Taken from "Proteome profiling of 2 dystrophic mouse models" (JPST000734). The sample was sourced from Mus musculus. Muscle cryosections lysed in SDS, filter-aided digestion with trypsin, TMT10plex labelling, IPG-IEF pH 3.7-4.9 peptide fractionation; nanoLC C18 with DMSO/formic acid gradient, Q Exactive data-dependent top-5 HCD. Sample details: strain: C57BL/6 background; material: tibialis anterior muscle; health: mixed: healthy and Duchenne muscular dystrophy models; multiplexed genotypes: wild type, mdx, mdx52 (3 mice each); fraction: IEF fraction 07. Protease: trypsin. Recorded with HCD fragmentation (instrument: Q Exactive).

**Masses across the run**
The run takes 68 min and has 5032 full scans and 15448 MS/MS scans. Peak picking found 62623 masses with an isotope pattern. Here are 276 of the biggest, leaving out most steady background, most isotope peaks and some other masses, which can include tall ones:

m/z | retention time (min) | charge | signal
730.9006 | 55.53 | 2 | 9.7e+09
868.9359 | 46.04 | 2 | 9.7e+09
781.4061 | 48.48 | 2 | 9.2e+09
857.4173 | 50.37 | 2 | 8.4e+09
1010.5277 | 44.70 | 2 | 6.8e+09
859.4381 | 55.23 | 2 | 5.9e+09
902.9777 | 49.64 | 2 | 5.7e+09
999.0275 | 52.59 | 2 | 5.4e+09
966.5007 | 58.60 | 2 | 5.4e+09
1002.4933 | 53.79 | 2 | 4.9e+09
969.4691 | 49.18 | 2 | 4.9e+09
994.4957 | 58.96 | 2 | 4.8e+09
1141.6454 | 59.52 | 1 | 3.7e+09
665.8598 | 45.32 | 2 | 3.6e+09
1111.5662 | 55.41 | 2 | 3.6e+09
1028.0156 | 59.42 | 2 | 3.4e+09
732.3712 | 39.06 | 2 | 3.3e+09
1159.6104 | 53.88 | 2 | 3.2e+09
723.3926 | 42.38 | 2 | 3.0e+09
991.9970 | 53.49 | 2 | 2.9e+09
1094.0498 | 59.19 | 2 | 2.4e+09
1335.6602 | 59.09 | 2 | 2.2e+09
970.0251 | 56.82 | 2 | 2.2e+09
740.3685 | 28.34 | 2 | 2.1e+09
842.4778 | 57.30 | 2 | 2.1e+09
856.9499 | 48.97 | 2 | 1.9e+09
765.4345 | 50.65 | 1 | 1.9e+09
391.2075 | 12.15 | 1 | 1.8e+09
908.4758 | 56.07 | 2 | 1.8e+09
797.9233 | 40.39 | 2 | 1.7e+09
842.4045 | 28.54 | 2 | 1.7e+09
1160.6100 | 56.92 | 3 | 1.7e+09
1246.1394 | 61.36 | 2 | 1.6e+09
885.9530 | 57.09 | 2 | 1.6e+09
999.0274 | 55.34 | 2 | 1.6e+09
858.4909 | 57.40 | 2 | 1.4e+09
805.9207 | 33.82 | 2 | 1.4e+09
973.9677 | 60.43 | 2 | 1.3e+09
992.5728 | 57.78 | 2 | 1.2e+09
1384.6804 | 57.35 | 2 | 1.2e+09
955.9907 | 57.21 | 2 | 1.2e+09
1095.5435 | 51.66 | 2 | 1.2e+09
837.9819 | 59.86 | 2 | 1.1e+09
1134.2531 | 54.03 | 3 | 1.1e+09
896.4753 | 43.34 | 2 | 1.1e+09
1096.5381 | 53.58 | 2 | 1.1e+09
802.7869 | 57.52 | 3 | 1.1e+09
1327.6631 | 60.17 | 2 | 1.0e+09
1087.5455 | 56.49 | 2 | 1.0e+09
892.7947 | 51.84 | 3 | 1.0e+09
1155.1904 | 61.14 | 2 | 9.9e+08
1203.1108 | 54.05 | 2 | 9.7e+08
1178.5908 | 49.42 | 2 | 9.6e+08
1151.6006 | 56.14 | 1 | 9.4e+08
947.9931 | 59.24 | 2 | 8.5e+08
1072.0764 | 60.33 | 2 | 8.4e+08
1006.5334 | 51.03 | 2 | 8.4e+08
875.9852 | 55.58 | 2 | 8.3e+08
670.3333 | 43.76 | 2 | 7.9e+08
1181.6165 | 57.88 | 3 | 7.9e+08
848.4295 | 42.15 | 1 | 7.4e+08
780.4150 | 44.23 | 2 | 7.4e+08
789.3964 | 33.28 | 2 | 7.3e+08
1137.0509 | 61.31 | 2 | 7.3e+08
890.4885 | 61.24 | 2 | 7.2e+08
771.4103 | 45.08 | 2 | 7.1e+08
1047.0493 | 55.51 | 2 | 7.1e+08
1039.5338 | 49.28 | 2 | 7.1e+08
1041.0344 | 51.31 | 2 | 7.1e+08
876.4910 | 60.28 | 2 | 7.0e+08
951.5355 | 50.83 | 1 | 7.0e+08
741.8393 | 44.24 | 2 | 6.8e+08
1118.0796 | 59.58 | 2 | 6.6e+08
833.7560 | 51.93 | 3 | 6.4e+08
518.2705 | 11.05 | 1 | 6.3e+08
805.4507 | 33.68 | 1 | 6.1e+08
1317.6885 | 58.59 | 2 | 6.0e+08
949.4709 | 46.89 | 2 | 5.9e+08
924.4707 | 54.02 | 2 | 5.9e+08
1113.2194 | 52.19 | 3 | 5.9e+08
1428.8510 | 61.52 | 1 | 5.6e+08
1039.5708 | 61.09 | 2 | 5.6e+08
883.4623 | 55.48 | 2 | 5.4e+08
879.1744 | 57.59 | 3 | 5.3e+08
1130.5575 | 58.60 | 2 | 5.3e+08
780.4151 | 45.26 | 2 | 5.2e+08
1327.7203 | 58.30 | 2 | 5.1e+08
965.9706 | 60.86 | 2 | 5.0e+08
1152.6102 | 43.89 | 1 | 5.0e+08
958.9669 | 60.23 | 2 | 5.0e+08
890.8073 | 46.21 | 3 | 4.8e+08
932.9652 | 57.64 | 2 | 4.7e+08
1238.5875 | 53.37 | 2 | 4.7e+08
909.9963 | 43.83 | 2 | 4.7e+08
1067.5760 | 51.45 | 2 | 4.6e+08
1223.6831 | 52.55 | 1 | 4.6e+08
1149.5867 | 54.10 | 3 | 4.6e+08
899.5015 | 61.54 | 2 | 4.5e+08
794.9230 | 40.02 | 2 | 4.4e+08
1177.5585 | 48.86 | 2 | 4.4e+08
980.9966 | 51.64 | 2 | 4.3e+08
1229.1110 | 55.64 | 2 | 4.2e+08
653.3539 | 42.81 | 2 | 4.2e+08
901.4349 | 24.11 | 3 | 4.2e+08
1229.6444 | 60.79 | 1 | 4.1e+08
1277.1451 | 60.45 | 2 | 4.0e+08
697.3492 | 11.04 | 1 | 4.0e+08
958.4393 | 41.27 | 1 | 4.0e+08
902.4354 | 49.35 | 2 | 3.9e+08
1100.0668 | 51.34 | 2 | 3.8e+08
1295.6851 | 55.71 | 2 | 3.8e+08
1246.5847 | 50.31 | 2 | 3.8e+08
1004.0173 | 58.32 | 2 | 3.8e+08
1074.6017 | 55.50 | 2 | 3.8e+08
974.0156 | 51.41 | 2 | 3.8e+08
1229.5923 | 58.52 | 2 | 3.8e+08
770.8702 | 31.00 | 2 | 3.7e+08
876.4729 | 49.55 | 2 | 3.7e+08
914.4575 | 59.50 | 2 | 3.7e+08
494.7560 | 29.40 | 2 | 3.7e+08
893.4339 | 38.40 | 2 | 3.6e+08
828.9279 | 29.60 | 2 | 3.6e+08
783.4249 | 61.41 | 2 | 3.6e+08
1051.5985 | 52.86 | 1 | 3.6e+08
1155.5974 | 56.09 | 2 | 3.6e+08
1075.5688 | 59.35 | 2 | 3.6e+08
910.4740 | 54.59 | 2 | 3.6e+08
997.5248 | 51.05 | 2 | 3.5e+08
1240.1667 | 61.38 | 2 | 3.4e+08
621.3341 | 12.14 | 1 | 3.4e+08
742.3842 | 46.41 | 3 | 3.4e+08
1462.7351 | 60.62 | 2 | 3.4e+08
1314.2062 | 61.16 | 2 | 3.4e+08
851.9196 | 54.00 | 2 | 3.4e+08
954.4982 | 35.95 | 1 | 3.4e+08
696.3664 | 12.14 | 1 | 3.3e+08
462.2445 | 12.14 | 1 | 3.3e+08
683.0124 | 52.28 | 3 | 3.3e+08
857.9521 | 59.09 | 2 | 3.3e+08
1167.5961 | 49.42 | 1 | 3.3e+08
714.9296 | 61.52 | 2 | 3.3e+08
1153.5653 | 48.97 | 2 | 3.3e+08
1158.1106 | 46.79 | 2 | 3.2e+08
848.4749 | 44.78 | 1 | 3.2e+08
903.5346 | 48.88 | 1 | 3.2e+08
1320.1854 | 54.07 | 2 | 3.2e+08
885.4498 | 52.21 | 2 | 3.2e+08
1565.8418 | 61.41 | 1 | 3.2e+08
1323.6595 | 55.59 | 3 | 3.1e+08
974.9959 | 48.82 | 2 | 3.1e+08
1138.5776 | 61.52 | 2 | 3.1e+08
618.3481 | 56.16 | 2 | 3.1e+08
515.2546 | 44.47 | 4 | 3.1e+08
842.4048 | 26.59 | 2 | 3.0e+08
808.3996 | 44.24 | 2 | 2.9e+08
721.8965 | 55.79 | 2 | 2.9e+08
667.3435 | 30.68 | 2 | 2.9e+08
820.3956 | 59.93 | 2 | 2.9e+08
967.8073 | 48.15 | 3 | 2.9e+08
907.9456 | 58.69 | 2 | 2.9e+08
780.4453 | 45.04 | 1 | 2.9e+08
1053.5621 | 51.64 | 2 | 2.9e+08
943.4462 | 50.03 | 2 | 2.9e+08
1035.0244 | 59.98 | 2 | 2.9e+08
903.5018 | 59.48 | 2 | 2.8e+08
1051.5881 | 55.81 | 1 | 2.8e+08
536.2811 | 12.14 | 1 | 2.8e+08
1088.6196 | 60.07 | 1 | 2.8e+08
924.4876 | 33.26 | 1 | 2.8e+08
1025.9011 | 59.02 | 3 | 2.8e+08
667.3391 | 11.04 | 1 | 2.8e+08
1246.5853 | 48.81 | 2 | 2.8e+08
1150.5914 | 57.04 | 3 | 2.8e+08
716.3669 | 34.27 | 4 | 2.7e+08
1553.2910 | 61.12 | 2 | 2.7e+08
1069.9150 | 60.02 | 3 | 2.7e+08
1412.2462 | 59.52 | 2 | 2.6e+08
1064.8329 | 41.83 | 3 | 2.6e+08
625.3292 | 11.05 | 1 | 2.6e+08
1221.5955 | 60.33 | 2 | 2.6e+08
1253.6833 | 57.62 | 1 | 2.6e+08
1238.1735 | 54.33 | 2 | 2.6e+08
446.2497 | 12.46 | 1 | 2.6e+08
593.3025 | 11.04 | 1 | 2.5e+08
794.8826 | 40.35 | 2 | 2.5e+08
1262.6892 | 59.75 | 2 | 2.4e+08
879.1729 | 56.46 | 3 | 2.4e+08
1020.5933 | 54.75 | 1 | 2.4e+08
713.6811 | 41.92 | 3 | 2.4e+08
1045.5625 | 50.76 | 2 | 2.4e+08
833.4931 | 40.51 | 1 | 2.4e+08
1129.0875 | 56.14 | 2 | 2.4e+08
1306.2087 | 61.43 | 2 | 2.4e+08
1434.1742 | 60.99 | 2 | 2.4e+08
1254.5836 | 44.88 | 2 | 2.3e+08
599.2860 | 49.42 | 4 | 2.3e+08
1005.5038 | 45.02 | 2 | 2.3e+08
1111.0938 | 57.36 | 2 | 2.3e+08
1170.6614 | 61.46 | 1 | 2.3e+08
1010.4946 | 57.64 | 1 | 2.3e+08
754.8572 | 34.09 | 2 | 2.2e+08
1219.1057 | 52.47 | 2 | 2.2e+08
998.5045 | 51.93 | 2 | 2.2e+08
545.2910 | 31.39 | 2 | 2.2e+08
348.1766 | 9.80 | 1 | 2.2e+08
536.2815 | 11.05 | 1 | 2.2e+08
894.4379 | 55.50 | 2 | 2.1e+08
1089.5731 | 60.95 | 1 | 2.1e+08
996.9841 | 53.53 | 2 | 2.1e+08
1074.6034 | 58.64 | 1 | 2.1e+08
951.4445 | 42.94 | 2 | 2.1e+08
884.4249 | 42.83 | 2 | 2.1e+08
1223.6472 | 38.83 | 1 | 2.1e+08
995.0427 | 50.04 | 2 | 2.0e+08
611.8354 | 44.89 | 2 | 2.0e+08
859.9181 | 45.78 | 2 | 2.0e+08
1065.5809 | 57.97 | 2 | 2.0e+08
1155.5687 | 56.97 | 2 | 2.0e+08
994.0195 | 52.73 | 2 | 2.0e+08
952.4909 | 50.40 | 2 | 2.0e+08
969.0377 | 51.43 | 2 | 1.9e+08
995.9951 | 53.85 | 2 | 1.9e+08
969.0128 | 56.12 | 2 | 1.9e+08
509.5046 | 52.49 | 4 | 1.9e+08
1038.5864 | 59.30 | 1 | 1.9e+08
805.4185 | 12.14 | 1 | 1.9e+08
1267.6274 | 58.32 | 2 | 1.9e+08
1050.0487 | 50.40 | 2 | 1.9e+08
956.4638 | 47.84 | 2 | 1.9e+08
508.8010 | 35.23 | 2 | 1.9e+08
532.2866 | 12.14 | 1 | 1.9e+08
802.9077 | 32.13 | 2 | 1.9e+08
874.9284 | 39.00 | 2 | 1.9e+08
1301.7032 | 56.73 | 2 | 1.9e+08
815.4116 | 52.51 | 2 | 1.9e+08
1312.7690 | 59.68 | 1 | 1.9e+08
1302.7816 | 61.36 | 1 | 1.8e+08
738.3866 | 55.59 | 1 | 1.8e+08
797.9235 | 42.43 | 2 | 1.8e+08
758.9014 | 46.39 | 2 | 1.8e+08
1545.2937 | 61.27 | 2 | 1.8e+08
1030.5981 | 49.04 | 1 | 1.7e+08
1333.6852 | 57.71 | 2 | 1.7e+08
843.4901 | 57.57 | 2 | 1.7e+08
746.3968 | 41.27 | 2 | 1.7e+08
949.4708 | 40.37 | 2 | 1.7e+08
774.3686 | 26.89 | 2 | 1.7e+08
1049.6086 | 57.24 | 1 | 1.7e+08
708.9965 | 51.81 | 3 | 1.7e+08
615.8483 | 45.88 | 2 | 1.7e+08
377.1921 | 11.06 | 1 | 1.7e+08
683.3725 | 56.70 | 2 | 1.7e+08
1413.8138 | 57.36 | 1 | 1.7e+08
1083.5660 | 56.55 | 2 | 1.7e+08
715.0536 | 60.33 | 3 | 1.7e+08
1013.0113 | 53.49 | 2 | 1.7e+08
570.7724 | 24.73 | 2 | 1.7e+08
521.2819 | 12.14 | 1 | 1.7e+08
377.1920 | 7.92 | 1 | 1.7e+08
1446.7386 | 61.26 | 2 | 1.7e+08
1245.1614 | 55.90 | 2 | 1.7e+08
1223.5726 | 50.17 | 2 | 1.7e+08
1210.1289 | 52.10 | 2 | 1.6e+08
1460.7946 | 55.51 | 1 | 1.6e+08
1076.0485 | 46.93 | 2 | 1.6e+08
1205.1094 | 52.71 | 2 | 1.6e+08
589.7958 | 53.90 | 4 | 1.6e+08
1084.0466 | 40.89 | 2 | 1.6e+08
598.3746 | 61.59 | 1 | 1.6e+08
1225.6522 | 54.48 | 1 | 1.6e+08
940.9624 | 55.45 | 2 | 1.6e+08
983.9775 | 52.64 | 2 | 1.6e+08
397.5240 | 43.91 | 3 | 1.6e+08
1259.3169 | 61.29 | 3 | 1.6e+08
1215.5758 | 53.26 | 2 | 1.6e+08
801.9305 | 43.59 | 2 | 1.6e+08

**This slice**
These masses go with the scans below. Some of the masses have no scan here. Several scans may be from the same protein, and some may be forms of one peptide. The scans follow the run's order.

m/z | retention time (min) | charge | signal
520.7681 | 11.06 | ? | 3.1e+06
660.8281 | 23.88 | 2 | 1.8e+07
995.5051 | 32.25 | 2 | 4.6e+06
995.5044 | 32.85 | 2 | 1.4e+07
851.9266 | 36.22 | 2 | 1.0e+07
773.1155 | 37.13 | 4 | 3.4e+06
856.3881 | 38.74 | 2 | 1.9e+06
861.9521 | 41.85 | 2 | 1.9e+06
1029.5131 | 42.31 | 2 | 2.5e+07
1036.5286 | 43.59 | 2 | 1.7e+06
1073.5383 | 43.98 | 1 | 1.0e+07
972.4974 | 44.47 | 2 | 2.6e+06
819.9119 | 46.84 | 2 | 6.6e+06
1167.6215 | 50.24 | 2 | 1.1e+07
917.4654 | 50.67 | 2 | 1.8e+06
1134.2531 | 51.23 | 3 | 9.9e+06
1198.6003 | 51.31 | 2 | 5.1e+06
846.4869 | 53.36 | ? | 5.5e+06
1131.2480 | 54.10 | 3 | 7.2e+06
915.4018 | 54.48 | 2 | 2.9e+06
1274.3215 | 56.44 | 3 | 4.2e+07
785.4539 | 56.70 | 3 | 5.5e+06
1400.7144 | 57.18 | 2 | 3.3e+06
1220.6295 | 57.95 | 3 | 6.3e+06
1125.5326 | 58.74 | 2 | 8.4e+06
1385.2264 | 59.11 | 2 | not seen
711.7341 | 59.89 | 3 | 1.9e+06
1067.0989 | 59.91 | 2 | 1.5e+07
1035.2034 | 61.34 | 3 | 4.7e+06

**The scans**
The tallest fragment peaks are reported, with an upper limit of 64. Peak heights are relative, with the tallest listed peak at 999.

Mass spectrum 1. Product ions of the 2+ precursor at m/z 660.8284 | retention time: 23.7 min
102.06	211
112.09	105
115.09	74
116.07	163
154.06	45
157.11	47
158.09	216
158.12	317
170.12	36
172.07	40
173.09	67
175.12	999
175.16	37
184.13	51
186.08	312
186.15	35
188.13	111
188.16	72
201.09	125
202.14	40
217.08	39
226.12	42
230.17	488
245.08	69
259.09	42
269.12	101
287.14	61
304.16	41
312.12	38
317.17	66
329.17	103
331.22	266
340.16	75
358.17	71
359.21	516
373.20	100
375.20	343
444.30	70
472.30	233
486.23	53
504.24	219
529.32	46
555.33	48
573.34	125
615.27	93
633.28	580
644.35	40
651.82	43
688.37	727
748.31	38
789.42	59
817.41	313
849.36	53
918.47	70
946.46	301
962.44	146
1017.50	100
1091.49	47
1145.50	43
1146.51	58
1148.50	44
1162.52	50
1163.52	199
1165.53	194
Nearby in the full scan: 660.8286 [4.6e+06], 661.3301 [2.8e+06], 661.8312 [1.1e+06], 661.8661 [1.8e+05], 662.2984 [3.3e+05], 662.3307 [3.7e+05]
Peaks accounted for:
175.12 → y1
304.16 → y2
375.20 → y3
504.24 → y4
633.28 → y5
748.31 → y6
849.36 → y7
962.44 → y8
359.21 → b1
472.30 → b2
573.34 → b3
688.37 → b4
817.41 → b5
946.46 → b6
1017.50 → b7
157.11 → y1-H2O
158.09 → y1-NH3
287.14 → y2-NH3
358.17 → y3-NH3
486.23 → y4-H2O
615.27 → y5-H2O
555.33 → b3-H2O
331.22 → a1
444.30 → a2
789.42 → a5
651.82 → precursor-H2O 2+
173.09 → int EA-CO
201.09 → int EA
217.08 → int TD
245.08 → int DE
259.09 → int EE
102.06 → Imm-E
112.09 → Imm-R-NH3
230.17 → intact tag
Rank 1: (+229.16)-ELTDEEAER (prob. 0.99)
From: Nuclear migration protein nudC (Nudc, O35685)

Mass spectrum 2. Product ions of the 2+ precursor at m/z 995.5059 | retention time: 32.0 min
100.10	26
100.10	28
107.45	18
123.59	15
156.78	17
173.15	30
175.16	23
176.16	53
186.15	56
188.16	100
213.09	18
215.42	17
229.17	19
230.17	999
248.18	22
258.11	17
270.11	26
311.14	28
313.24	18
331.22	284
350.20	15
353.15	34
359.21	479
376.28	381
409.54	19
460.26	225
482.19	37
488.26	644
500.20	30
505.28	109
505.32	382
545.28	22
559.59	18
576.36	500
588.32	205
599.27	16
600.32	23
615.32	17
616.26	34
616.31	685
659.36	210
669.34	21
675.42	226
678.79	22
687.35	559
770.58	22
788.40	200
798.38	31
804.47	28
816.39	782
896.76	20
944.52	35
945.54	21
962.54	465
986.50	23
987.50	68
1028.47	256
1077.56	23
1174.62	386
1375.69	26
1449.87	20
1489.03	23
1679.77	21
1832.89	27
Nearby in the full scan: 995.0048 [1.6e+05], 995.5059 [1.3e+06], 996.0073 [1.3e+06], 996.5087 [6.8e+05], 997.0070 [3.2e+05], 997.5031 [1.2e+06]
Peaks accounted for: no ion series assigned
Rank 1: none found

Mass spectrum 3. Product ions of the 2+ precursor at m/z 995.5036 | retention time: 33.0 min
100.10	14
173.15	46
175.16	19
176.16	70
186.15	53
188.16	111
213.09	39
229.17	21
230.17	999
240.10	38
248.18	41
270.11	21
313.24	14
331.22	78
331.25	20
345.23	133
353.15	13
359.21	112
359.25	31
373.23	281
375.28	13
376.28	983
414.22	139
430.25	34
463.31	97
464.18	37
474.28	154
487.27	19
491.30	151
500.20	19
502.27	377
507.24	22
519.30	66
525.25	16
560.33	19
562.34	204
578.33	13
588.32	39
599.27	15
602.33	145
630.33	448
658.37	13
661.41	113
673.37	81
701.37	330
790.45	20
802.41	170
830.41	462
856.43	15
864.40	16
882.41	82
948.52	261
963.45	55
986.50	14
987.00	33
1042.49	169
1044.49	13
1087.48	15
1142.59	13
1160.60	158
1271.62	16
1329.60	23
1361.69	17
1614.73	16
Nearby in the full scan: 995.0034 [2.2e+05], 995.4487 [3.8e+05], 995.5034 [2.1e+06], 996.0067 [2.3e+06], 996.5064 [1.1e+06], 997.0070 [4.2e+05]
Peaks accounted for:
376.28 → y1
491.30 → y2
562.34 → y3
661.41 → y4
790.45 → y5
948.52 → y7
1160.60 → y9
373.23 → b1
502.27 → b2
630.33 → b3
701.37 → b4
830.41 → b5
1042.49 → b7
1329.60 → b10
1614.73 → b13
359.25 → y1-NH3
1142.59 → y9-H2O
1271.62 → y10-H2O
345.23 → a1
474.28 → a2
602.33 → a3
673.37 → a4
802.41 → a5
986.50 → precursor-H2O 2+
213.09 → int PD
270.11 → int PDG
500.20 → int PDGTE
599.27 → int PDGTEV
230.17 → intact tag
987.00 → precursor-H2O 2+ 13C
Rank 1: (+229.16)-E(+14.02)EQAEPDGTEVADK(+229.16) (prob. 0.55) / (+229.16)-EE(+14.02)QAEPDGTEVADK(+229.16) (prob. 0.35)
From: Myosin-4 (Myh4, Q5SX39) (or a close relative)

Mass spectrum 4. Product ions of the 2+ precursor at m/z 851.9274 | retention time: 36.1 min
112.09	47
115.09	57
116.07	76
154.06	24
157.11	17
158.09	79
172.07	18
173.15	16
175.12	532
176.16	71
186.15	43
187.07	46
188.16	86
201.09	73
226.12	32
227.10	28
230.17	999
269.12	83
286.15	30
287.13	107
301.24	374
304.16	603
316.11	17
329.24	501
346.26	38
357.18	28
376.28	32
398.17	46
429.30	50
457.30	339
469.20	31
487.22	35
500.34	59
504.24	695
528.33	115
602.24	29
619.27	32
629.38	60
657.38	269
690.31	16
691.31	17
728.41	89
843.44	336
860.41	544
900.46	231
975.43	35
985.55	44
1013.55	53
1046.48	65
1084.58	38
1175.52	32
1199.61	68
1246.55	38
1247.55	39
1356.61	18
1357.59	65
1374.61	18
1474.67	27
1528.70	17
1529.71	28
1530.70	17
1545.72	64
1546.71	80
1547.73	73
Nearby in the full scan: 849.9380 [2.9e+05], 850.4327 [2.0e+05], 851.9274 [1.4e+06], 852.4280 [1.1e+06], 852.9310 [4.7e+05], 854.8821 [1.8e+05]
Peaks accounted for:
175.12 → y1
304.16 → y2
504.24 → y4
619.27 → y5
690.31 → y6
860.41 → y8
975.43 → y9
1046.48 → y10
1175.52 → y11
1246.55 → y12
1374.61 → y13
329.24 → b1
457.30 → b2
528.33 → b3
657.38 → b4
728.41 → b5
843.44 → b6
900.46 → b7
1013.55 → b8
1084.58 → b9
1199.61 → b10
157.11 → y1-H2O
158.09 → y1-NH3
286.15 → y2-H2O
287.13 → y2-NH3
487.22 → y4-NH3
602.24 → y5-NH3
1356.61 → y13-H2O
1357.59 → y13-NH3
301.24 → a1
429.30 → a2
500.34 → a3
629.38 → a4
985.55 → a8
187.07 → int AD
201.09 → int AE
316.11 → int EAD
357.18 → int ADGL
112.09 → Imm-R-NH3
230.17 → intact tag
1247.55 → y12 13C
Rank 1: (+229.16)-VQAEADGLADAEER (prob. 0.99)
From: Myosin-4 (Myh4, Q5SX39)

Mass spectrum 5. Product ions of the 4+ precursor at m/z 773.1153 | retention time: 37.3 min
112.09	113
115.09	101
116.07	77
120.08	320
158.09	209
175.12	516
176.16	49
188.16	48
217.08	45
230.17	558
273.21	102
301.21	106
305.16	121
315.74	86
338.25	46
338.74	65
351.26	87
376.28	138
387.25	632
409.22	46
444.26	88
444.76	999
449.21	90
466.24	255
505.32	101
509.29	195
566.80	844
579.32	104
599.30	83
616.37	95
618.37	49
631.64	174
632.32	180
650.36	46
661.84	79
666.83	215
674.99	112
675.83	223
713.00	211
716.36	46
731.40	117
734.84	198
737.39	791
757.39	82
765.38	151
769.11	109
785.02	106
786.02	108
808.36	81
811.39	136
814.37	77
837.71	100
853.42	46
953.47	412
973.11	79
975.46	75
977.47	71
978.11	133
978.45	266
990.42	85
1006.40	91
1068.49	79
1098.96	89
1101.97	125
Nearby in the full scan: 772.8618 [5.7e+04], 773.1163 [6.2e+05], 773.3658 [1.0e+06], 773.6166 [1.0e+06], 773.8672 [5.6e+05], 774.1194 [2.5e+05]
Peaks accounted for:
175.12 → y1
409.22 → y3
466.24 → y4
579.32 → y5
650.36 → y6
737.39 → y7
953.47 → y9
1068.49 → y10
734.84 → y13 2+
301.21 → b1
387.25 → b3 2+
444.76 → b4 2+
509.29 → b5 2+
566.80 → b6 2+
632.32 → b7 2+
675.83 → b8 2+
811.39 → b11 2+
631.64 → b13 3+
713.00 → b15 3+
785.02 → b17 3+
837.71 → b19 3+
158.09 → y1-NH3
305.16 → y2-NH3
449.21 → y4-NH3
666.83 → b8-H2O 2+
716.36 → b9-H2O 2+
273.21 → a1
217.08 → int DT
112.09 → Imm-R-NH3
120.08 → Imm-F
230.17 → intact tag
Rank 1: (+229.16)-AK(+229.16)DDEDMSVGDRDEDTDSAIGSFR (prob. 0.99)
From: Serine/threonine/tyrosine-interacting-like protein 2 (Styxl2, Q148W8)

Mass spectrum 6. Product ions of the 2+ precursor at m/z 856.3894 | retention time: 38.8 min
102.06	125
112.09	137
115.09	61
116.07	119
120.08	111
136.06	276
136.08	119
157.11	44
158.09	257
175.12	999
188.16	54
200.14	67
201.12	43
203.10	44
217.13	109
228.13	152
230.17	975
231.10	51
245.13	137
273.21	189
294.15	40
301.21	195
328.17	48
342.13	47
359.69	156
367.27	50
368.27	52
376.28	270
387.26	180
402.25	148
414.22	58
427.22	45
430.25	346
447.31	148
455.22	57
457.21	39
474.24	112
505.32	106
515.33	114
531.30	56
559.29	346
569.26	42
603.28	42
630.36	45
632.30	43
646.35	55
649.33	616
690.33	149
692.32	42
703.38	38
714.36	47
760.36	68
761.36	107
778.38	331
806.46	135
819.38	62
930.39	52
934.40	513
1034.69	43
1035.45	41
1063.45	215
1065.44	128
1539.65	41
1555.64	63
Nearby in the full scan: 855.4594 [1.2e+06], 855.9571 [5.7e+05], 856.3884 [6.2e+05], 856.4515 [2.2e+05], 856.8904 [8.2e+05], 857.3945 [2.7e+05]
Peaks accounted for:
175.12 → y1
649.33 → y5
778.38 → y6
301.21 → b1
430.25 → b2
559.29 → b3
690.33 → b4
819.38 → b5
934.40 → b6
1063.45 → b7
157.11 → y1-H2O
158.09 → y1-NH3
632.30 → y5-NH3
760.36 → y6-H2O
273.21 → a1
402.25 → a2
531.30 → a3
1035.45 → a7
203.10 → int TE-CO
217.13 → int PF-CO
231.10 → int TE
245.13 → int PF
342.13 → int DEP
102.06 → Imm-E
112.09 → Imm-R-NH3
120.08 → Imm-F
230.17 → intact tag
Rank 1: (+229.16)-AEEMEDEPFTER (prob. 0.99)
From: Thyroid hormone receptor-associated protein 3 (Thrap3, Q569Z6)

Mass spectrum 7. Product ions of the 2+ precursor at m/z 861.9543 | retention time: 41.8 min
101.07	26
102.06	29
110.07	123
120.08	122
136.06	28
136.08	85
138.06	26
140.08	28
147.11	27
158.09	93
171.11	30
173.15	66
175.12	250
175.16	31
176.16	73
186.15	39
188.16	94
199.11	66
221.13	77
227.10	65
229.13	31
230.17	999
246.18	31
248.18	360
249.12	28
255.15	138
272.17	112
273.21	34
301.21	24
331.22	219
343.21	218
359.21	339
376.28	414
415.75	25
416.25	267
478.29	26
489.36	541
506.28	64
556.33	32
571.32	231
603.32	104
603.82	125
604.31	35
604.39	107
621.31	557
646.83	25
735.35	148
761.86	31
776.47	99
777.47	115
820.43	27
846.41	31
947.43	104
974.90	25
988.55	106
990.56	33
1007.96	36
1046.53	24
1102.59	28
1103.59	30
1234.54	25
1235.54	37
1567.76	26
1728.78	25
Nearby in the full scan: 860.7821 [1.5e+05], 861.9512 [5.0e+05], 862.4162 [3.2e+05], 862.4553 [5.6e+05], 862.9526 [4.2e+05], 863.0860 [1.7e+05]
Peaks accounted for:
376.28 → y1
489.36 → y2
604.39 → y3
776.47 → y5
988.55 → y7
1102.59 → y8
359.21 → b1
506.28 → b2
621.31 → b3
735.35 → b4
947.43 → b6
1234.54 → b9
331.22 → a1
478.29 → a2
102.06 → Imm-E
120.08 → Imm-F
230.17 → intact tag
1103.59 → y8 13C
1235.54 → b9 13C
Rank 1: (+229.16)-EFDNPDTADLK(+229.16) (prob. 0.99)
From: RCC1 and BTB domain-containing protein 2 (Rcbtb2, Q99LJ7)

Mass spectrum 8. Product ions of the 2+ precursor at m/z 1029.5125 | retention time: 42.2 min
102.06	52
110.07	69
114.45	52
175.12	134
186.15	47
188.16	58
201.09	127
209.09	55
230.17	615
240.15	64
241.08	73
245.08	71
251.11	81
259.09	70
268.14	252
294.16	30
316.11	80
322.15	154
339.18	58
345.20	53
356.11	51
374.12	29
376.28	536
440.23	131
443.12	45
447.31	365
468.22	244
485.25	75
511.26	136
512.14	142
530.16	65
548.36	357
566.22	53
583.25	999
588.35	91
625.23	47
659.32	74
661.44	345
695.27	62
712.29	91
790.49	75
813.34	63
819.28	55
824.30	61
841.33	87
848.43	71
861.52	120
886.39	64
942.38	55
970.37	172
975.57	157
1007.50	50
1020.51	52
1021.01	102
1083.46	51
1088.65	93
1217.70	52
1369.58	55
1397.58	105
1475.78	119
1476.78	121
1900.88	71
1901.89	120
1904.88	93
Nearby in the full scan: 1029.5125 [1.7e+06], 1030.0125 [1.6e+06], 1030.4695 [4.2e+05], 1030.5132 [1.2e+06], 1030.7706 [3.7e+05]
Peaks accounted for:
376.28 → y1
447.31 → y2
548.36 → y3
661.44 → y4
790.49 → y5
861.52 → y6
975.57 → y7
1088.65 → y8
1217.70 → y9
1475.78 → y11
841.33 → b5
970.37 → b6
1083.46 → b7
1397.58 → b10
1020.51 → precursor-H2O 2+
1021.01 → precursor-NH3 2+
356.11 → int DEE-H2O
374.12 → int DEE
102.06 → Imm-E
230.17 → intact tag
1476.78 → y11 13C
Rank 1: (+229.16)-AEDEEEINAELTAK(+229.16) and a potassium ion in place of a proton (+37.956 Da), position not fixed by the fragments (prob. 0.90)
From: Myosin-4 (Myh4, Q5SX39) (or a close relative)

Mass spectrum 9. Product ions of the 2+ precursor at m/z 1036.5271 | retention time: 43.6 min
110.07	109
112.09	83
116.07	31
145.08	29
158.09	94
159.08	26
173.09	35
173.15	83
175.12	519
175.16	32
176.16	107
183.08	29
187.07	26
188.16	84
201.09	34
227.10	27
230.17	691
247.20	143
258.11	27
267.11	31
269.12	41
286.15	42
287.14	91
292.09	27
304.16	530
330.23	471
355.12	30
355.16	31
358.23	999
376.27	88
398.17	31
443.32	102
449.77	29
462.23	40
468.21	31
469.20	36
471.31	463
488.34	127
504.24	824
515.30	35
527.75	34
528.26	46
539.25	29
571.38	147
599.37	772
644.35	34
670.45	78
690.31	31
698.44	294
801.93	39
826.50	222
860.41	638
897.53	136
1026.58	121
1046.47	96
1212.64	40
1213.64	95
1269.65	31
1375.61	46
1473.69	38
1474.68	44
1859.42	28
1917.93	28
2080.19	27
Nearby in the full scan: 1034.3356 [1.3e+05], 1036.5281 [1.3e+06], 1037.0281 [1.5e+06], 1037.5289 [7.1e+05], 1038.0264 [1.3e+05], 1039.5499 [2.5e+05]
Against scan 4, the neutral mass is about 369.20 Da heavier. Shared peaks include that scan's y1, y2, y4, y6, y8 and y10. Moved by the same mass: that scan's b1 to 698.44 (b4 here), b2 to 826.50 (b5 here), b3 to 897.53 (b6 here), b4 to 1026.58 (b7 here), b6 to 1212.64 (b9 here).
Peaks accounted for:
175.12 → y1
304.16 → y2
504.24 → y4
690.31 → y6
860.41 → y8
1046.47 → y10
1473.69 → y14
358.23 → b1
471.31 → b2
599.37 → b3
698.44 → b4
826.50 → b5
897.53 → b6
1026.58 → b7
1212.64 → b9
158.09 → y1-NH3
286.15 → y2-H2O
287.14 → y2-NH3
330.23 → a1
443.32 → a2
571.38 → a3
670.45 → a4
159.08 → int AD-CO
173.09 → int AE-CO
183.08 → int AE-H2O
187.07 → int AD
201.09 → int AE
258.11 → int ADA
112.09 → Imm-R-NH3
230.17 → intact tag
Rank 1: (+229.16)-QLQVQAEADGLADAEER (prob. 0.99)
From: Myosin-4 (Myh4, Q5SX39)

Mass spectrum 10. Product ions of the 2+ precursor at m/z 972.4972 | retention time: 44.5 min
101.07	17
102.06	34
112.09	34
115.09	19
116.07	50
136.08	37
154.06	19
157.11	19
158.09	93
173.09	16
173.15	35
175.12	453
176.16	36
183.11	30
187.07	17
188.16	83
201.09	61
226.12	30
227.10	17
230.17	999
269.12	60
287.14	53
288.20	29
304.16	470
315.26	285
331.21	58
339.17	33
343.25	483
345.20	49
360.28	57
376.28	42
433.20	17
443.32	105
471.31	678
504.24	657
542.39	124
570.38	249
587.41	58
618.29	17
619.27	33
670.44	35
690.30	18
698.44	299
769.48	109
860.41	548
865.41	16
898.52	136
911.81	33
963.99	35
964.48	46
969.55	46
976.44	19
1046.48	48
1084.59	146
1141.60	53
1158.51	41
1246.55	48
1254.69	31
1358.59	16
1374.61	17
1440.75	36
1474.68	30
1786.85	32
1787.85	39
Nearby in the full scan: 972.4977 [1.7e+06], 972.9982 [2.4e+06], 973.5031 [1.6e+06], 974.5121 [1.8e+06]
Compared with scan 9, the neutral mass is about 128.06 Da lighter. Shared peaks include scan 9's y1, y2, y4, y6, y8 and y10. Shifted by that mass: that scan's b2 to 343.25 (b1 here), b3 to 471.31 (b2 here), b4 to 570.38 (b3 here), b5 to 698.44 (b4 here), b6 to 769.48 (b5 here).
Peaks accounted for:
175.12 → y1
304.16 → y2
433.20 → y3
504.24 → y4
619.27 → y5
690.30 → y6
860.41 → y8
1046.48 → y10
1246.55 → y12
1374.61 → y13
343.25 → b1
471.31 → b2
570.38 → b3
698.44 → b4
769.48 → b5
898.52 → b6
969.55 → b7
1084.59 → b8
1141.60 → b9
1254.69 → b10
1440.75 → b12
157.11 → y1-H2O
158.09 → y1-NH3
287.14 → y2-NH3
315.26 → a1
443.32 → a2
542.39 → a3
670.44 → a4
963.99 → precursor-NH3 2+
173.09 → int AE-CO
187.07 → int AD
201.09 → int AE
101.07 → Imm-Q
102.06 → Imm-E
112.09 → Imm-R-NH3
230.17 → intact tag
964.48 → precursor-NH3 2+ 13C
Rank 1: (+229.16)-LQVQAEADGLADAEER (prob. 0.99)
From: Myosin-4 (Myh4, Q5SX39)

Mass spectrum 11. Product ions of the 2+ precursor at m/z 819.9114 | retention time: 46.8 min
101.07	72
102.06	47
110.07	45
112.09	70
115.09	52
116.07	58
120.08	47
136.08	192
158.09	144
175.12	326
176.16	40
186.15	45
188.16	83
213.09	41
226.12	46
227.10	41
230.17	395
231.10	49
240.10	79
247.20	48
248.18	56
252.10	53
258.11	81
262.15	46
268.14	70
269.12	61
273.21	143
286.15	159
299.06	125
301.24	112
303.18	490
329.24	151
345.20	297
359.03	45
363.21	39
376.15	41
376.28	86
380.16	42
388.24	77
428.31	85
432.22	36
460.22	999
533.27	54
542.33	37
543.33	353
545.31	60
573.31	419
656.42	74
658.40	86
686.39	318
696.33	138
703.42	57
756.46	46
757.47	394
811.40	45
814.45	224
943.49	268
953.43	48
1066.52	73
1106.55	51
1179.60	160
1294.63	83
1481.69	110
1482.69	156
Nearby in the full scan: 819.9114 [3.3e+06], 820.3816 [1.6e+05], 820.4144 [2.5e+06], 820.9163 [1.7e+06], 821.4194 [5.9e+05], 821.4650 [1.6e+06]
Peaks accounted for:
175.12 → y1
303.18 → y2
432.22 → y3
533.27 → y4
696.33 → y5
953.43 → y7
1066.52 → y8
1179.60 → y9
1294.63 → y10
345.20 → b1
460.22 → b2
573.31 → b3
686.39 → b4
814.45 → b5
943.49 → b6
1106.55 → b7
158.09 → y1-NH3
286.15 → y2-NH3
545.31 → a3
658.40 → a4
811.40 → precursor-NH3 2+
213.09 → int TE-H2O
231.10 → int TE
240.10 → int QE-H2O
258.11 → int QE
101.07 → Imm-Q
102.06 → Imm-E
112.09 → Imm-R-NH3
136.08 → Imm-Y
230.17 → intact tag
Rank 1: (+229.16)-DDLLQEYTEQR (prob. 0.99)
From: Supervillin (Svil, Q8K4L3)

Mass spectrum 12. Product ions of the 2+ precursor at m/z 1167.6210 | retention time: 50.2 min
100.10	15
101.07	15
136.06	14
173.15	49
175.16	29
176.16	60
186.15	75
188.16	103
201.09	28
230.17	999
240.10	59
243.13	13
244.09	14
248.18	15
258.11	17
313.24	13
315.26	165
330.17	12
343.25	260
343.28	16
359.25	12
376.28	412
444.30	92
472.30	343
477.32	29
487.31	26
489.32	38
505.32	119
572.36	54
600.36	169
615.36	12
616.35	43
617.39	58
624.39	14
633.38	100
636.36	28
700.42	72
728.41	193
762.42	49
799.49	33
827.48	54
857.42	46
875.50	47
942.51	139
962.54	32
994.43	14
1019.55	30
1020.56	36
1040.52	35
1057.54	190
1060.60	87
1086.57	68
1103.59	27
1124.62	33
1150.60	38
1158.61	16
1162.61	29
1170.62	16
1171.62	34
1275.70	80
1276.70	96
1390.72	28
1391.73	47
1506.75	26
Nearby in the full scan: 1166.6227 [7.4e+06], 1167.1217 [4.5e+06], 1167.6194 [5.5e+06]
Peaks accounted for:
376.28 → y1
505.32 → y2
633.38 → y3
762.42 → y4
875.50 → y5
962.54 → y6
1019.55 → y7
1162.61 → y8
1275.70 → y9
1390.72 → y10
343.25 → b1
472.30 → b2
600.36 → b3
728.41 → b4
359.25 → y1-NH3
487.31 → y2-H2O
615.36 → y3-H2O
616.35 → y3-NH3
315.26 → a1
444.30 → a2
572.36 → a3
700.42 → a4
1158.61 → precursor-H2O 2+
201.09 → int E(+14.02)G
240.10 → int EQ-H2O
243.13 → int LE
258.11 → int EQ
330.17 → int SLE
101.07 → Imm-Q
230.17 → intact tag
1020.56 → y7 13C
1276.70 → y9 13C
1391.73 → y10 13C
Rank 1: (+229.16)-LEQQTDDLE(+14.02)GSLEQEK(+229.16) (prob. 0.90)
From: a variant or close relative of Myosin-4 (Myh4, Q5SX39)

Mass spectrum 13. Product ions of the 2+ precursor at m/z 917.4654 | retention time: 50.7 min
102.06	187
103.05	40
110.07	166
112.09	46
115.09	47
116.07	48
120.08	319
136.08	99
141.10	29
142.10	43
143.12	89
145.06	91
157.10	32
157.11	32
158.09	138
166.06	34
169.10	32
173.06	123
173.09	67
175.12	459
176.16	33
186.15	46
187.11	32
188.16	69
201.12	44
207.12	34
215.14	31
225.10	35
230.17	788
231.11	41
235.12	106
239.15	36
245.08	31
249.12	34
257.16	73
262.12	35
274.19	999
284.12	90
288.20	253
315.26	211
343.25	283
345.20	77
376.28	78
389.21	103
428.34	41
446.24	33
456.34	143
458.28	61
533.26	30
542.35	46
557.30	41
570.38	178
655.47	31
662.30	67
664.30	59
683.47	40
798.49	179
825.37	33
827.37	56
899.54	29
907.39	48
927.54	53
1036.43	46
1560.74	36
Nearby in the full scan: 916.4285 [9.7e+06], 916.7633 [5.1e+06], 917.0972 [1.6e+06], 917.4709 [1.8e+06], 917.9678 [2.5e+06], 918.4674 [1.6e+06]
Peaks accounted for:
175.12 → y1
274.19 → y2
389.21 → y3
907.39 → y8
1036.43 → y9
343.25 → b1
456.34 → b2
570.38 → b3
683.47 → b4
798.49 → b5
927.54 → b6
1560.74 → b12
157.11 → y1-H2O
158.09 → y1-NH3
257.16 → y2-NH3
315.26 → a1
428.34 → a2
655.47 → a4
899.54 → a6
169.10 → int SV-H2O
187.11 → int SV
245.08 → int DE
102.06 → Imm-E
112.09 → Imm-R-NH3
230.17 → intact tag
Rank 1: (+229.16)-LLNLDEGC(+57.02)SVDDVR (prob. 0.99)
From: DnaJ homolog subfamily C member 28 (Dnajc28, Q8VCE1)

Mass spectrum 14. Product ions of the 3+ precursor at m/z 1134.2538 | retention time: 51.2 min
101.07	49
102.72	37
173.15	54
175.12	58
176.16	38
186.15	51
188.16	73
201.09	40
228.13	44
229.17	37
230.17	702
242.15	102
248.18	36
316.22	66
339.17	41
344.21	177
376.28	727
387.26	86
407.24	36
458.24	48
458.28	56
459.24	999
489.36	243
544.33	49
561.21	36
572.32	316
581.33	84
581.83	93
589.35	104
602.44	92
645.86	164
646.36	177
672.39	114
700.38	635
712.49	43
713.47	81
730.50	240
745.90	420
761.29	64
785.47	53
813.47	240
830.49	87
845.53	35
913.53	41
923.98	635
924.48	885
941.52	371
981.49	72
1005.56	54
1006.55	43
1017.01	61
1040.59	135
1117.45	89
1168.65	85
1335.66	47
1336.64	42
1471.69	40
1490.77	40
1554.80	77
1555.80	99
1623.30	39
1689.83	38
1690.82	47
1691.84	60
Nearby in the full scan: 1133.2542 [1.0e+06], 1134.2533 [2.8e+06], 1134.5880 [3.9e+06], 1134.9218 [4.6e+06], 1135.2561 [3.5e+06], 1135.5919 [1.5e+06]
Peaks accounted for:
376.28 → y1
489.36 → y2
602.44 → y3
730.50 → y4
845.53 → y5
1005.56 → y6
581.33 → y7 2+
645.86 → y8 2+
1490.77 → y10
745.90 → y10 2+
923.98 → y14 2+
981.49 → y15 2+
1017.01 → y16 2+
344.21 → b1
459.24 → b2
572.32 → b3
700.38 → b4
813.47 → b5
941.52 → b6
1040.59 → b7
1168.65 → b8
1554.80 → b12
712.49 → y4-H2O
713.47 → y4-NH3
316.22 → a1
544.33 → a3
672.39 → a4
785.47 → a5
913.53 → a6
201.09 → int AE
228.13 → int QV
242.15 → int LQ
561.21 → int ERC(+57.02)D
101.07 → Imm-Q
230.17 → intact tag
581.83 → y7 2+ 13C
646.36 → y8 2+ 13C
924.48 → y14 2+ 13C
1555.80 → b12 13C
Rank 1: (+229.16)-NDLQLQVQAEADGLADAEERC(+57.02)DQLIK(+229.16) (prob. 0.99)
From: Myosin-4 (Myh4, Q5SX39)

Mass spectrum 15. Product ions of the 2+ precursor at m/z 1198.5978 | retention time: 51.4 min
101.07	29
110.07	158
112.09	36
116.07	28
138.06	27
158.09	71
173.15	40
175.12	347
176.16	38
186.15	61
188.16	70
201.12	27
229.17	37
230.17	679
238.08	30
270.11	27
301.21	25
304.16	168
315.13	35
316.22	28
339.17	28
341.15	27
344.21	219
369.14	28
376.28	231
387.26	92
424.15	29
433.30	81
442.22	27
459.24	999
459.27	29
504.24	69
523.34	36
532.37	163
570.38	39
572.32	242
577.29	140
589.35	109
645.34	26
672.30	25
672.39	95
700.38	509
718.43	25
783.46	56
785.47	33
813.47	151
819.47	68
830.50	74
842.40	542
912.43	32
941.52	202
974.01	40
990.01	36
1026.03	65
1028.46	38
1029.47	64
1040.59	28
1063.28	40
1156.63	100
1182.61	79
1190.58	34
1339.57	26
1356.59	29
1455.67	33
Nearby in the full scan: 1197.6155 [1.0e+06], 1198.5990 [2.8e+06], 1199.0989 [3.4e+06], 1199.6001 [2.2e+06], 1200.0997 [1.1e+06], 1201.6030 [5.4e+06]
Against scan 9, this peptide measures about 324.14 Da heavier. Shared peaks include that scan's y1, y2 and y4.
Peaks accounted for:
175.12 → y1
304.16 → y2
504.24 → y4
672.30 → y6
842.40 → y8
1028.46 → y10
1356.59 → y13
1455.67 → y14
344.21 → b1
459.24 → b2
572.32 → b3
700.38 → b4
813.47 → b5
941.52 → b6
1040.59 → b7
158.09 → y1-NH3
1339.57 → y13-NH3
442.22 → b2-NH3
316.22 → a1
672.39 → a4
785.47 → a5
339.17 → int GLAD(-18.01)
369.14 → int AD(-18.01)AE
101.07 → Imm-Q
112.09 → Imm-R-NH3
230.17 → intact tag
Rank 1: (+229.16)-NDLQLQVQAEADGLAD(-18.01)AEER (prob. 0.85) / anything else (prob. 0.15)
From: Myosin-4 (Myh4, Q5SX39)

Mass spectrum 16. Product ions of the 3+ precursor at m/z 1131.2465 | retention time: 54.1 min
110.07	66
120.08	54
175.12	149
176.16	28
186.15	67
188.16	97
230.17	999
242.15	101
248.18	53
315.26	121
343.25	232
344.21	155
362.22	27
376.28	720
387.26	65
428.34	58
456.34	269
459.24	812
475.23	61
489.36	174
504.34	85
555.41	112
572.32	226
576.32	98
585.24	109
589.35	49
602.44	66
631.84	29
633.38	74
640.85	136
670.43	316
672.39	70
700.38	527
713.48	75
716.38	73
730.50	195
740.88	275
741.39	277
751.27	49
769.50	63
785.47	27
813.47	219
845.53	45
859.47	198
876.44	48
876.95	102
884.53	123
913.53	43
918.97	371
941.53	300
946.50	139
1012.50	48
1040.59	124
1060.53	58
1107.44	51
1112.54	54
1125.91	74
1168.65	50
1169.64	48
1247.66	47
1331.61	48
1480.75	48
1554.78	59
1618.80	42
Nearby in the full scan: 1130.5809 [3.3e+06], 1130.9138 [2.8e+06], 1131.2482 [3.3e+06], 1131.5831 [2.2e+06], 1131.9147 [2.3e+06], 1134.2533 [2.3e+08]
Relative to scan 14, this peptide measures about 9.02 Da lighter. The peaks in common include scan 14's b7, b8, b12, y1, y2, y3, y4 and y5.
Peaks accounted for:
376.28 → y1
489.36 → y2
602.44 → y3
730.50 → y4
845.53 → y5
1112.54 → y18 2+
344.21 → b1
459.24 → b2
572.32 → b3
700.38 → b4
813.47 → b5
941.53 → b6
1040.59 → b7
1168.65 → b8
1554.78 → b12
1331.61 → b22 2+
713.48 → y4-NH3
672.39 → a4
785.47 → a5
913.53 → a6
242.15 → int LQ
230.17 → intact tag
Rank 1: (+229.16)-NDLQLQVQAEADGLADAEERC(+47.98)DQLIK(+229.16) (prob. 0.80) / anything else (prob. 0.20)
From: Myosin-4 (Myh4, Q5SX39), if the peptide is right

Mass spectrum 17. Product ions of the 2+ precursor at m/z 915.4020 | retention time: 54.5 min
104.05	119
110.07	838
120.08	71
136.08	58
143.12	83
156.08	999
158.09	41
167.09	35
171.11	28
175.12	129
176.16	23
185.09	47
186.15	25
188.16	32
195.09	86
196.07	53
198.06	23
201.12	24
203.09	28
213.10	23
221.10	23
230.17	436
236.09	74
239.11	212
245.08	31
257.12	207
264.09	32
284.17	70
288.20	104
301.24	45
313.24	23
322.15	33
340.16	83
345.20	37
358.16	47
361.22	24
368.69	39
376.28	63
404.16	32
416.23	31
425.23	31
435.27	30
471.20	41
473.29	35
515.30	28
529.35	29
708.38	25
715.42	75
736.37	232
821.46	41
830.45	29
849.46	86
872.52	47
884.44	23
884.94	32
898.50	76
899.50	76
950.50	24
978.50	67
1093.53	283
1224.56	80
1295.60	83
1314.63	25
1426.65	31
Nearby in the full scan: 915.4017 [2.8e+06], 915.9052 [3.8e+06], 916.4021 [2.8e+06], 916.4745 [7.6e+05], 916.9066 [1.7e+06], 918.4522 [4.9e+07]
Peaks accounted for:
156.08 → y1
257.12 → y2
404.16 → y3
736.37 → b3
849.46 → b4
978.50 → b5
1093.53 → b6
1224.56 → b7
1295.60 → b8
1426.65 → b9
239.11 → y2-H2O
340.16 → y3-CH4SO
471.20 → y4-CH4SO
708.38 → a3
821.46 → a4
950.50 → a5
203.09 → int MA
245.08 → int ED
358.16 → int IED
104.05 → Imm-M
110.07 → Imm-H
136.08 → Imm-Y
230.17 → intact tag
Rank 1: (+229.16)-YDK(+100.02)IEDMAMM(+15.99)TH (prob. 0.90)
From: Myosin-4 (Myh4, Q5SX39) (or a close relative)

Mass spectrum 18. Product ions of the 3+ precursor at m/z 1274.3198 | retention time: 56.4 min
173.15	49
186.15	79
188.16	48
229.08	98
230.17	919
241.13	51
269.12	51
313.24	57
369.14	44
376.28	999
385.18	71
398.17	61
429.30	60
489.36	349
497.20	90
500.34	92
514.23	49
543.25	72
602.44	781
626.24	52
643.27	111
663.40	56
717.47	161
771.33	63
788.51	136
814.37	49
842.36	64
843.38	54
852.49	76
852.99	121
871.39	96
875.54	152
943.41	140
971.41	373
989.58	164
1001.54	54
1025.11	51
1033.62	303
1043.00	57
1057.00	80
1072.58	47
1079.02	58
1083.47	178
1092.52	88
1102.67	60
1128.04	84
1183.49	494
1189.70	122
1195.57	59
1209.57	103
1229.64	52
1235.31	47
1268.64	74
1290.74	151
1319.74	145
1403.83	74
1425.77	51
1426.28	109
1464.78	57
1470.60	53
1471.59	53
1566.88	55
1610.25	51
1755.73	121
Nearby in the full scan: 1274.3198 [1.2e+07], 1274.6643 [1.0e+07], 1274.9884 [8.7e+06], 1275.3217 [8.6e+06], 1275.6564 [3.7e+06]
Peaks accounted for:
376.28 → y1
489.36 → y2
602.44 → y3
717.47 → y4
788.51 → y5
875.54 → y6
989.58 → y7
1102.67 → y8
1189.70 → y9
1290.74 → y10
1403.83 → y11
1566.88 → y12
1057.00 → b16 2+
1092.52 → b17 2+
1128.04 → b18 2+
1209.57 → b19 2+
1610.25 → b27 2+
1268.64 → precursor-NH3 3+
543.25 → int REEQ
230.17 → intact tag
Rank 1: (+229.16)-QREEQAEPDGTEVADK(+100.02)AAYLTSLNSADLLK(+229.16) (prob. 0.35) / anything else (prob. 0.65)
From: Myosin-4 (Myh4, Q5SX39), if the peptide is right

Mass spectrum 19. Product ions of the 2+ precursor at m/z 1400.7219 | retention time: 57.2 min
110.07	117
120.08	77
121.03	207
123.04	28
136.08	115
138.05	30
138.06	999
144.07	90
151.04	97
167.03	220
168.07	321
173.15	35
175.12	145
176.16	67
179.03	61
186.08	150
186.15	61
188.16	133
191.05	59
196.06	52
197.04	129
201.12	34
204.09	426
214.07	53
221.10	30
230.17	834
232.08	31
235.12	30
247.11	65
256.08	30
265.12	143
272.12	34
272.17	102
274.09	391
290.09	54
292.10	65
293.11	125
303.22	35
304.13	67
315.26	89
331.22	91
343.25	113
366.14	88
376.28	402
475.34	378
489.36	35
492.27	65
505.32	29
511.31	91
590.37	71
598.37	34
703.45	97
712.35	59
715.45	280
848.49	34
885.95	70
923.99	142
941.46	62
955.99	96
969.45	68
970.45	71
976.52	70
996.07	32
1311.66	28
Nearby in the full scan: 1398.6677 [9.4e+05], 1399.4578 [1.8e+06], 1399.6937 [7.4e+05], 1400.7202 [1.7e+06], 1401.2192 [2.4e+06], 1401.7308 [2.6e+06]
Peaks accounted for:
376.28 → y1
475.34 → y2
590.37 → y3
703.45 → y4
331.22 → b1
712.35 → b3
969.45 → b5
303.22 → a1
941.46 → a5
136.08 → Imm-Y
230.17 → intact tag
970.45 → b5 13C
Rank 1: (+229.16)-TYW(+31.99)QELIDLNTGESADIDVK(+229.16) (prob. 0.40) / anything else (prob. 0.60)
From: [Pyruvate dehydrogenase [acetyl-transferring]]-phosphatase 1, mitochondrial (Pdp1, Q3UV70), if the peptide is right

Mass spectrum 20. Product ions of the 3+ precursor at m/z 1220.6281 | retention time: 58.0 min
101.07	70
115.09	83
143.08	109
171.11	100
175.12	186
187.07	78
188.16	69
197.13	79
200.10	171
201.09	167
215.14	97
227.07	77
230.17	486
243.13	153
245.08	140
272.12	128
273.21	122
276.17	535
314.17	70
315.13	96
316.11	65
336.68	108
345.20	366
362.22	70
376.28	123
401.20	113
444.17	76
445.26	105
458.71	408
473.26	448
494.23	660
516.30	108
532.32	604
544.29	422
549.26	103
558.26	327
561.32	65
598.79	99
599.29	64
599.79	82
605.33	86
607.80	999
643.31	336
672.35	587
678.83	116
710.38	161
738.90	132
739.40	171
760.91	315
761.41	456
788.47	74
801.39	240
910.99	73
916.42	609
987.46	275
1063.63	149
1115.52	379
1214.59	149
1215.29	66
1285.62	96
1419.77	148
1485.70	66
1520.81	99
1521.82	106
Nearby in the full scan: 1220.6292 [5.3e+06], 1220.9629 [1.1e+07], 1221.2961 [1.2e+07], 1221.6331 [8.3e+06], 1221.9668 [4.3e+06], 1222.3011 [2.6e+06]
Peaks accounted for:
175.12 → y1
276.17 → y2
605.33 → y5
1063.63 → y7
532.32 → y7 2+
1419.77 → y11
710.38 → y11 2+
1520.81 → y12
760.91 → y12 2+
345.20 → b1
473.26 → b2
544.29 → b3
672.35 → b4
801.39 → b5
916.42 → b6
987.46 → b7
1115.52 → b8
1214.59 → b9
1285.62 → b10
1485.70 → b12
445.26 → a2
516.30 → a3
115.09 → int AA-CO
143.08 → int AA
171.11 → int VA
187.07 → int DA
200.10 → int QA
201.09 → int AE
215.14 → int EI-CO
227.07 → int ED-H2O
243.13 → int EI
245.08 → int ED
272.12 → int AAE
314.17 → int AEI
315.13 → int DAQ
316.11 → int EDA
401.20 → int IADT
444.17 → int AQED
101.07 → Imm-Q
230.17 → intact tag
761.41 → y12 2+ 13C
1521.82 → y12 13C
Rank 1: (+229.16)-DQAQEDAQVAAEILEIADTPSGDK(+229.16)TSLETR (prob. 0.99)
From: Annexin A6 (Anxa6, P14824)

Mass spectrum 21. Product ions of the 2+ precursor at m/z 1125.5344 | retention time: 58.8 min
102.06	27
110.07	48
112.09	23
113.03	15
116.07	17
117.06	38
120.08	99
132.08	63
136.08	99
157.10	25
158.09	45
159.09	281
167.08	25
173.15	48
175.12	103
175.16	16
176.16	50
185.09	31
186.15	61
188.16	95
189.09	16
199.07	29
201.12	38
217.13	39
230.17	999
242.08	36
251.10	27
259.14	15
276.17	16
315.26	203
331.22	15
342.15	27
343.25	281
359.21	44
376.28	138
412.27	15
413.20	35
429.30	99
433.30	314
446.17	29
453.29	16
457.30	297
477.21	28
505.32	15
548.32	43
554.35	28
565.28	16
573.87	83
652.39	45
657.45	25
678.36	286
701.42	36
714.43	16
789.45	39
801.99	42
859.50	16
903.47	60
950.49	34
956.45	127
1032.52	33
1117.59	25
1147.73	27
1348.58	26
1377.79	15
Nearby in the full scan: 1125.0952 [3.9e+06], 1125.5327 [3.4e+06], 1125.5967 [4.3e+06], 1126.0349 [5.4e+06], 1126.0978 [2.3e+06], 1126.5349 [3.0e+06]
Peaks accounted for:
175.12 → y1
276.17 → y2
565.28 → y5
678.36 → y6
956.45 → y8
343.25 → b1
457.30 → b2
554.35 → b3
701.42 → b4
903.47 → b6
1032.52 → b7
158.09 → y1-NH3
259.14 → y2-NH3
477.21 → y4-NH3
315.26 → a1
429.30 → a2
102.06 → Imm-E
112.09 → Imm-R-NH3
120.08 → Imm-F
136.08 → Imm-Y
230.17 → intact tag
Rank 1: (+229.16)-LNPFSDEFDYDLAMSTR (prob. 0.99)
From: Actin-binding Rho-activating protein (Abra, Q8BUZ1)

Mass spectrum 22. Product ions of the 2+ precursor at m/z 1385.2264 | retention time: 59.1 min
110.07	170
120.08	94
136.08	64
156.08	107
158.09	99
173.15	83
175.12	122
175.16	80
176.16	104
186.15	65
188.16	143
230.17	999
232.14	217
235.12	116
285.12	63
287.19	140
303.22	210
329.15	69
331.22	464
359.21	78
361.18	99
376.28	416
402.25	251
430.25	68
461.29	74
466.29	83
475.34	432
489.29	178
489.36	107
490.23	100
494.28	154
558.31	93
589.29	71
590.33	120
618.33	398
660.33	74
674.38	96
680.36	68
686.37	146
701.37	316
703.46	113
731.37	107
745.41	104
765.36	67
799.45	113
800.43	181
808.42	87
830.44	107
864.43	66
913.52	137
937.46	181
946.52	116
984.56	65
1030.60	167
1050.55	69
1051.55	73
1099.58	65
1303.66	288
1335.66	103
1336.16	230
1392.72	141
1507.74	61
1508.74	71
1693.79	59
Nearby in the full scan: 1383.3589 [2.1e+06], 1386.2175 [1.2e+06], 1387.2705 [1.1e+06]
Peaks accounted for:
376.28 → y1
475.34 → y2
703.46 → y4
331.22 → b1
494.28 → b2
680.36 → b3
808.42 → b4
937.46 → b5
1050.55 → b6
303.22 → a1
466.29 → a2
136.08 → Imm-Y
230.17 → intact tag
1051.55 → b6 13C
Rank 1: (+229.16)-TYWQELIDLNTGESADIDVK(+229.16) picked at isotope +1 (prob. 0.90)
From: [Pyruvate dehydrogenase [acetyl-transferring]]-phosphatase 1, mitochondrial (Pdp1, Q3UV70)

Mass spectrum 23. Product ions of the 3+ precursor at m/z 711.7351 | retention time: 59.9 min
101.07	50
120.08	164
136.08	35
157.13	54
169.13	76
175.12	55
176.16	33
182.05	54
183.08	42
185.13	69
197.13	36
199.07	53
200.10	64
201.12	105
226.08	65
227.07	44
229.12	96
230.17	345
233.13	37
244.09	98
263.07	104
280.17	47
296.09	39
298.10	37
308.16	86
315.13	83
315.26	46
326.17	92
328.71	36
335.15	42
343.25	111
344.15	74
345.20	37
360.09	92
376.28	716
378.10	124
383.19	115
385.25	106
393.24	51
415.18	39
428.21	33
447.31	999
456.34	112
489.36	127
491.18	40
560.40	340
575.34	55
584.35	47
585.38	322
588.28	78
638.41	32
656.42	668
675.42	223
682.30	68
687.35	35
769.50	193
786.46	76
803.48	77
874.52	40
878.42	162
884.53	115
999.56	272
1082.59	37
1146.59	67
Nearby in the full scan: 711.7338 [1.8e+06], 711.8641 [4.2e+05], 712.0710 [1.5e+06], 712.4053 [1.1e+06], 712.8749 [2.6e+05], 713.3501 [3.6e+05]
Peaks accounted for:
376.28 → y1
447.31 → y2
560.40 → y3
675.42 → y4
803.48 → y5
874.52 → y6
343.25 → b1
456.34 → b2
585.38 → b3
656.42 → b4
769.50 → b5
884.53 → b6
999.56 → b7
1146.59 → b8
786.46 → y5-NH3
393.24 → y5-H2O 2+
638.41 → b4-H2O
1082.59 → b8-CH4SO
315.26 → a1
157.13 → int AL-CO
185.13 → int AL
200.10 → int AQ
201.12 → int LD-CO
229.12 → int LD
244.09 → int QD
263.07 → int DM(+15.99)
315.13 → int AQD
344.15 → int LDD
378.10 → int DDM(+15.99)
415.18 → int ALDD
428.21 → int LAQD
491.18 → int LDDM(+15.99)
101.07 → Imm-Q
230.17 → intact tag
Rank 1: (+229.16)-LLEALDDM(+15.99)LAQDIAK(+229.16) (prob. 0.99)
From: EH domain-containing protein 2 (Ehd2, Q8BH64)

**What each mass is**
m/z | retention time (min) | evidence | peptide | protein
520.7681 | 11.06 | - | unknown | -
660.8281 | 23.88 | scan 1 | (+229.16)-ELTDEEAER | Nudc
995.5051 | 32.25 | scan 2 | unknown | -
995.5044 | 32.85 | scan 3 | (+229.16)-E(+14.02)EQAEPDGTEVADK(+229.16) (site uncertain) | Myh4 (or a close relative)
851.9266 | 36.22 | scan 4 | (+229.16)-VQAEADGLADAEER | Myh4
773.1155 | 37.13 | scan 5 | (+229.16)-AK(+229.16)DDEDMSVGDRDEDTDSAIGSFR | Styxl2
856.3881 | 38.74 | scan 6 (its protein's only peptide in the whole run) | (+229.16)-AEEMEDEPFTER | Thrap3 (rests on one peptide)
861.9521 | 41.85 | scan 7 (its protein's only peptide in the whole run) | (+229.16)-EFDNPDTADLK(+229.16) | Rcbtb2 (rests on one peptide)
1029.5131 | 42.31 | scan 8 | (+229.16)-AEDEEEINAELTAK(+229.16) with a potassium ion in place of a proton (+37.956 Da) (unlocalised) | Myh4 (or a close relative)
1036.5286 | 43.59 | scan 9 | (+229.16)-QLQVQAEADGLADAEER | Myh4
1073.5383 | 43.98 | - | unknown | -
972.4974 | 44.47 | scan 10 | (+229.16)-LQVQAEADGLADAEER | Myh4
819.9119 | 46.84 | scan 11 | (+229.16)-DDLLQEYTEQR | Svil
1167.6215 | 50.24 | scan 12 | (+229.16)-LEQQTDDLE(+14.02)GSLEQEK(+229.16) | a variant or close relative of Myh4
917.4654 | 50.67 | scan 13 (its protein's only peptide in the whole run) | (+229.16)-LLNLDEGC(+57.02)SVDDVR | Dnajc28 (rests on one peptide)
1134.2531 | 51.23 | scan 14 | (+229.16)-NDLQLQVQAEADGLADAEERC(+57.02)DQLIK(+229.16) | Myh4
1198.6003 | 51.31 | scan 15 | (+229.16)-NDLQLQVQAEADGLAD(-18.01)AEER | Myh4
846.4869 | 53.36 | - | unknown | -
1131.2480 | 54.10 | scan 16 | (+229.16)-NDLQLQVQAEADGLADAEERC(+47.98)DQLIK(+229.16) (uncertain) | Myh4, if the peptide is right
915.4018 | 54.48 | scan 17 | (+229.16)-YDK(+100.02)IEDMAMM(+15.99)TH | Myh4 (or a close relative)
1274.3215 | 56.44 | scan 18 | (+229.16)-QREEQAEPDGTEVADK(+100.02)AAYLTSLNSADLLK(+229.16) (only a guess) | Myh4, if the peptide is right
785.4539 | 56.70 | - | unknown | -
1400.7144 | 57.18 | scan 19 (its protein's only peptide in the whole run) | (+229.16)-TYW(+31.99)QELIDLNTGESADIDVK(+229.16) (only a guess) | Pdp1, if the peptide is right (rests on one peptide)
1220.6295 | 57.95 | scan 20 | (+229.16)-DQAQEDAQVAAEILEIADTPSGDK(+229.16)TSLETR | Anxa6
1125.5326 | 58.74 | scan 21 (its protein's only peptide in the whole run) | (+229.16)-LNPFSDEFDYDLAMSTR | Abra (rests on one peptide)
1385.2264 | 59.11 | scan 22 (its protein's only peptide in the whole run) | (+229.16)-TYWQELIDLNTGESADIDVK(+229.16) picked at isotope +1 | Pdp1 (rests on one peptide)
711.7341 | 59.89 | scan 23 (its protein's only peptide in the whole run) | (+229.16)-LLEALDDM(+15.99)LAQDIAK(+229.16) | Ehd2 (rests on one peptide)
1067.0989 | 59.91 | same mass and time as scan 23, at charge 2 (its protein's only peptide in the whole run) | (+229.16)-LLEALDDM(+15.99)LAQDIAK(+229.16) | Ehd2 (rests on one peptide)
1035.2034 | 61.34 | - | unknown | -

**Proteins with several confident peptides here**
- Scans 3, 4, 8, 9, 10, 12, 14, 15 and 17: 9 peptides of Myosin-4 (Myh4, Q5SX39) or of its close relatives. Scans 16 and 18 may belong here too.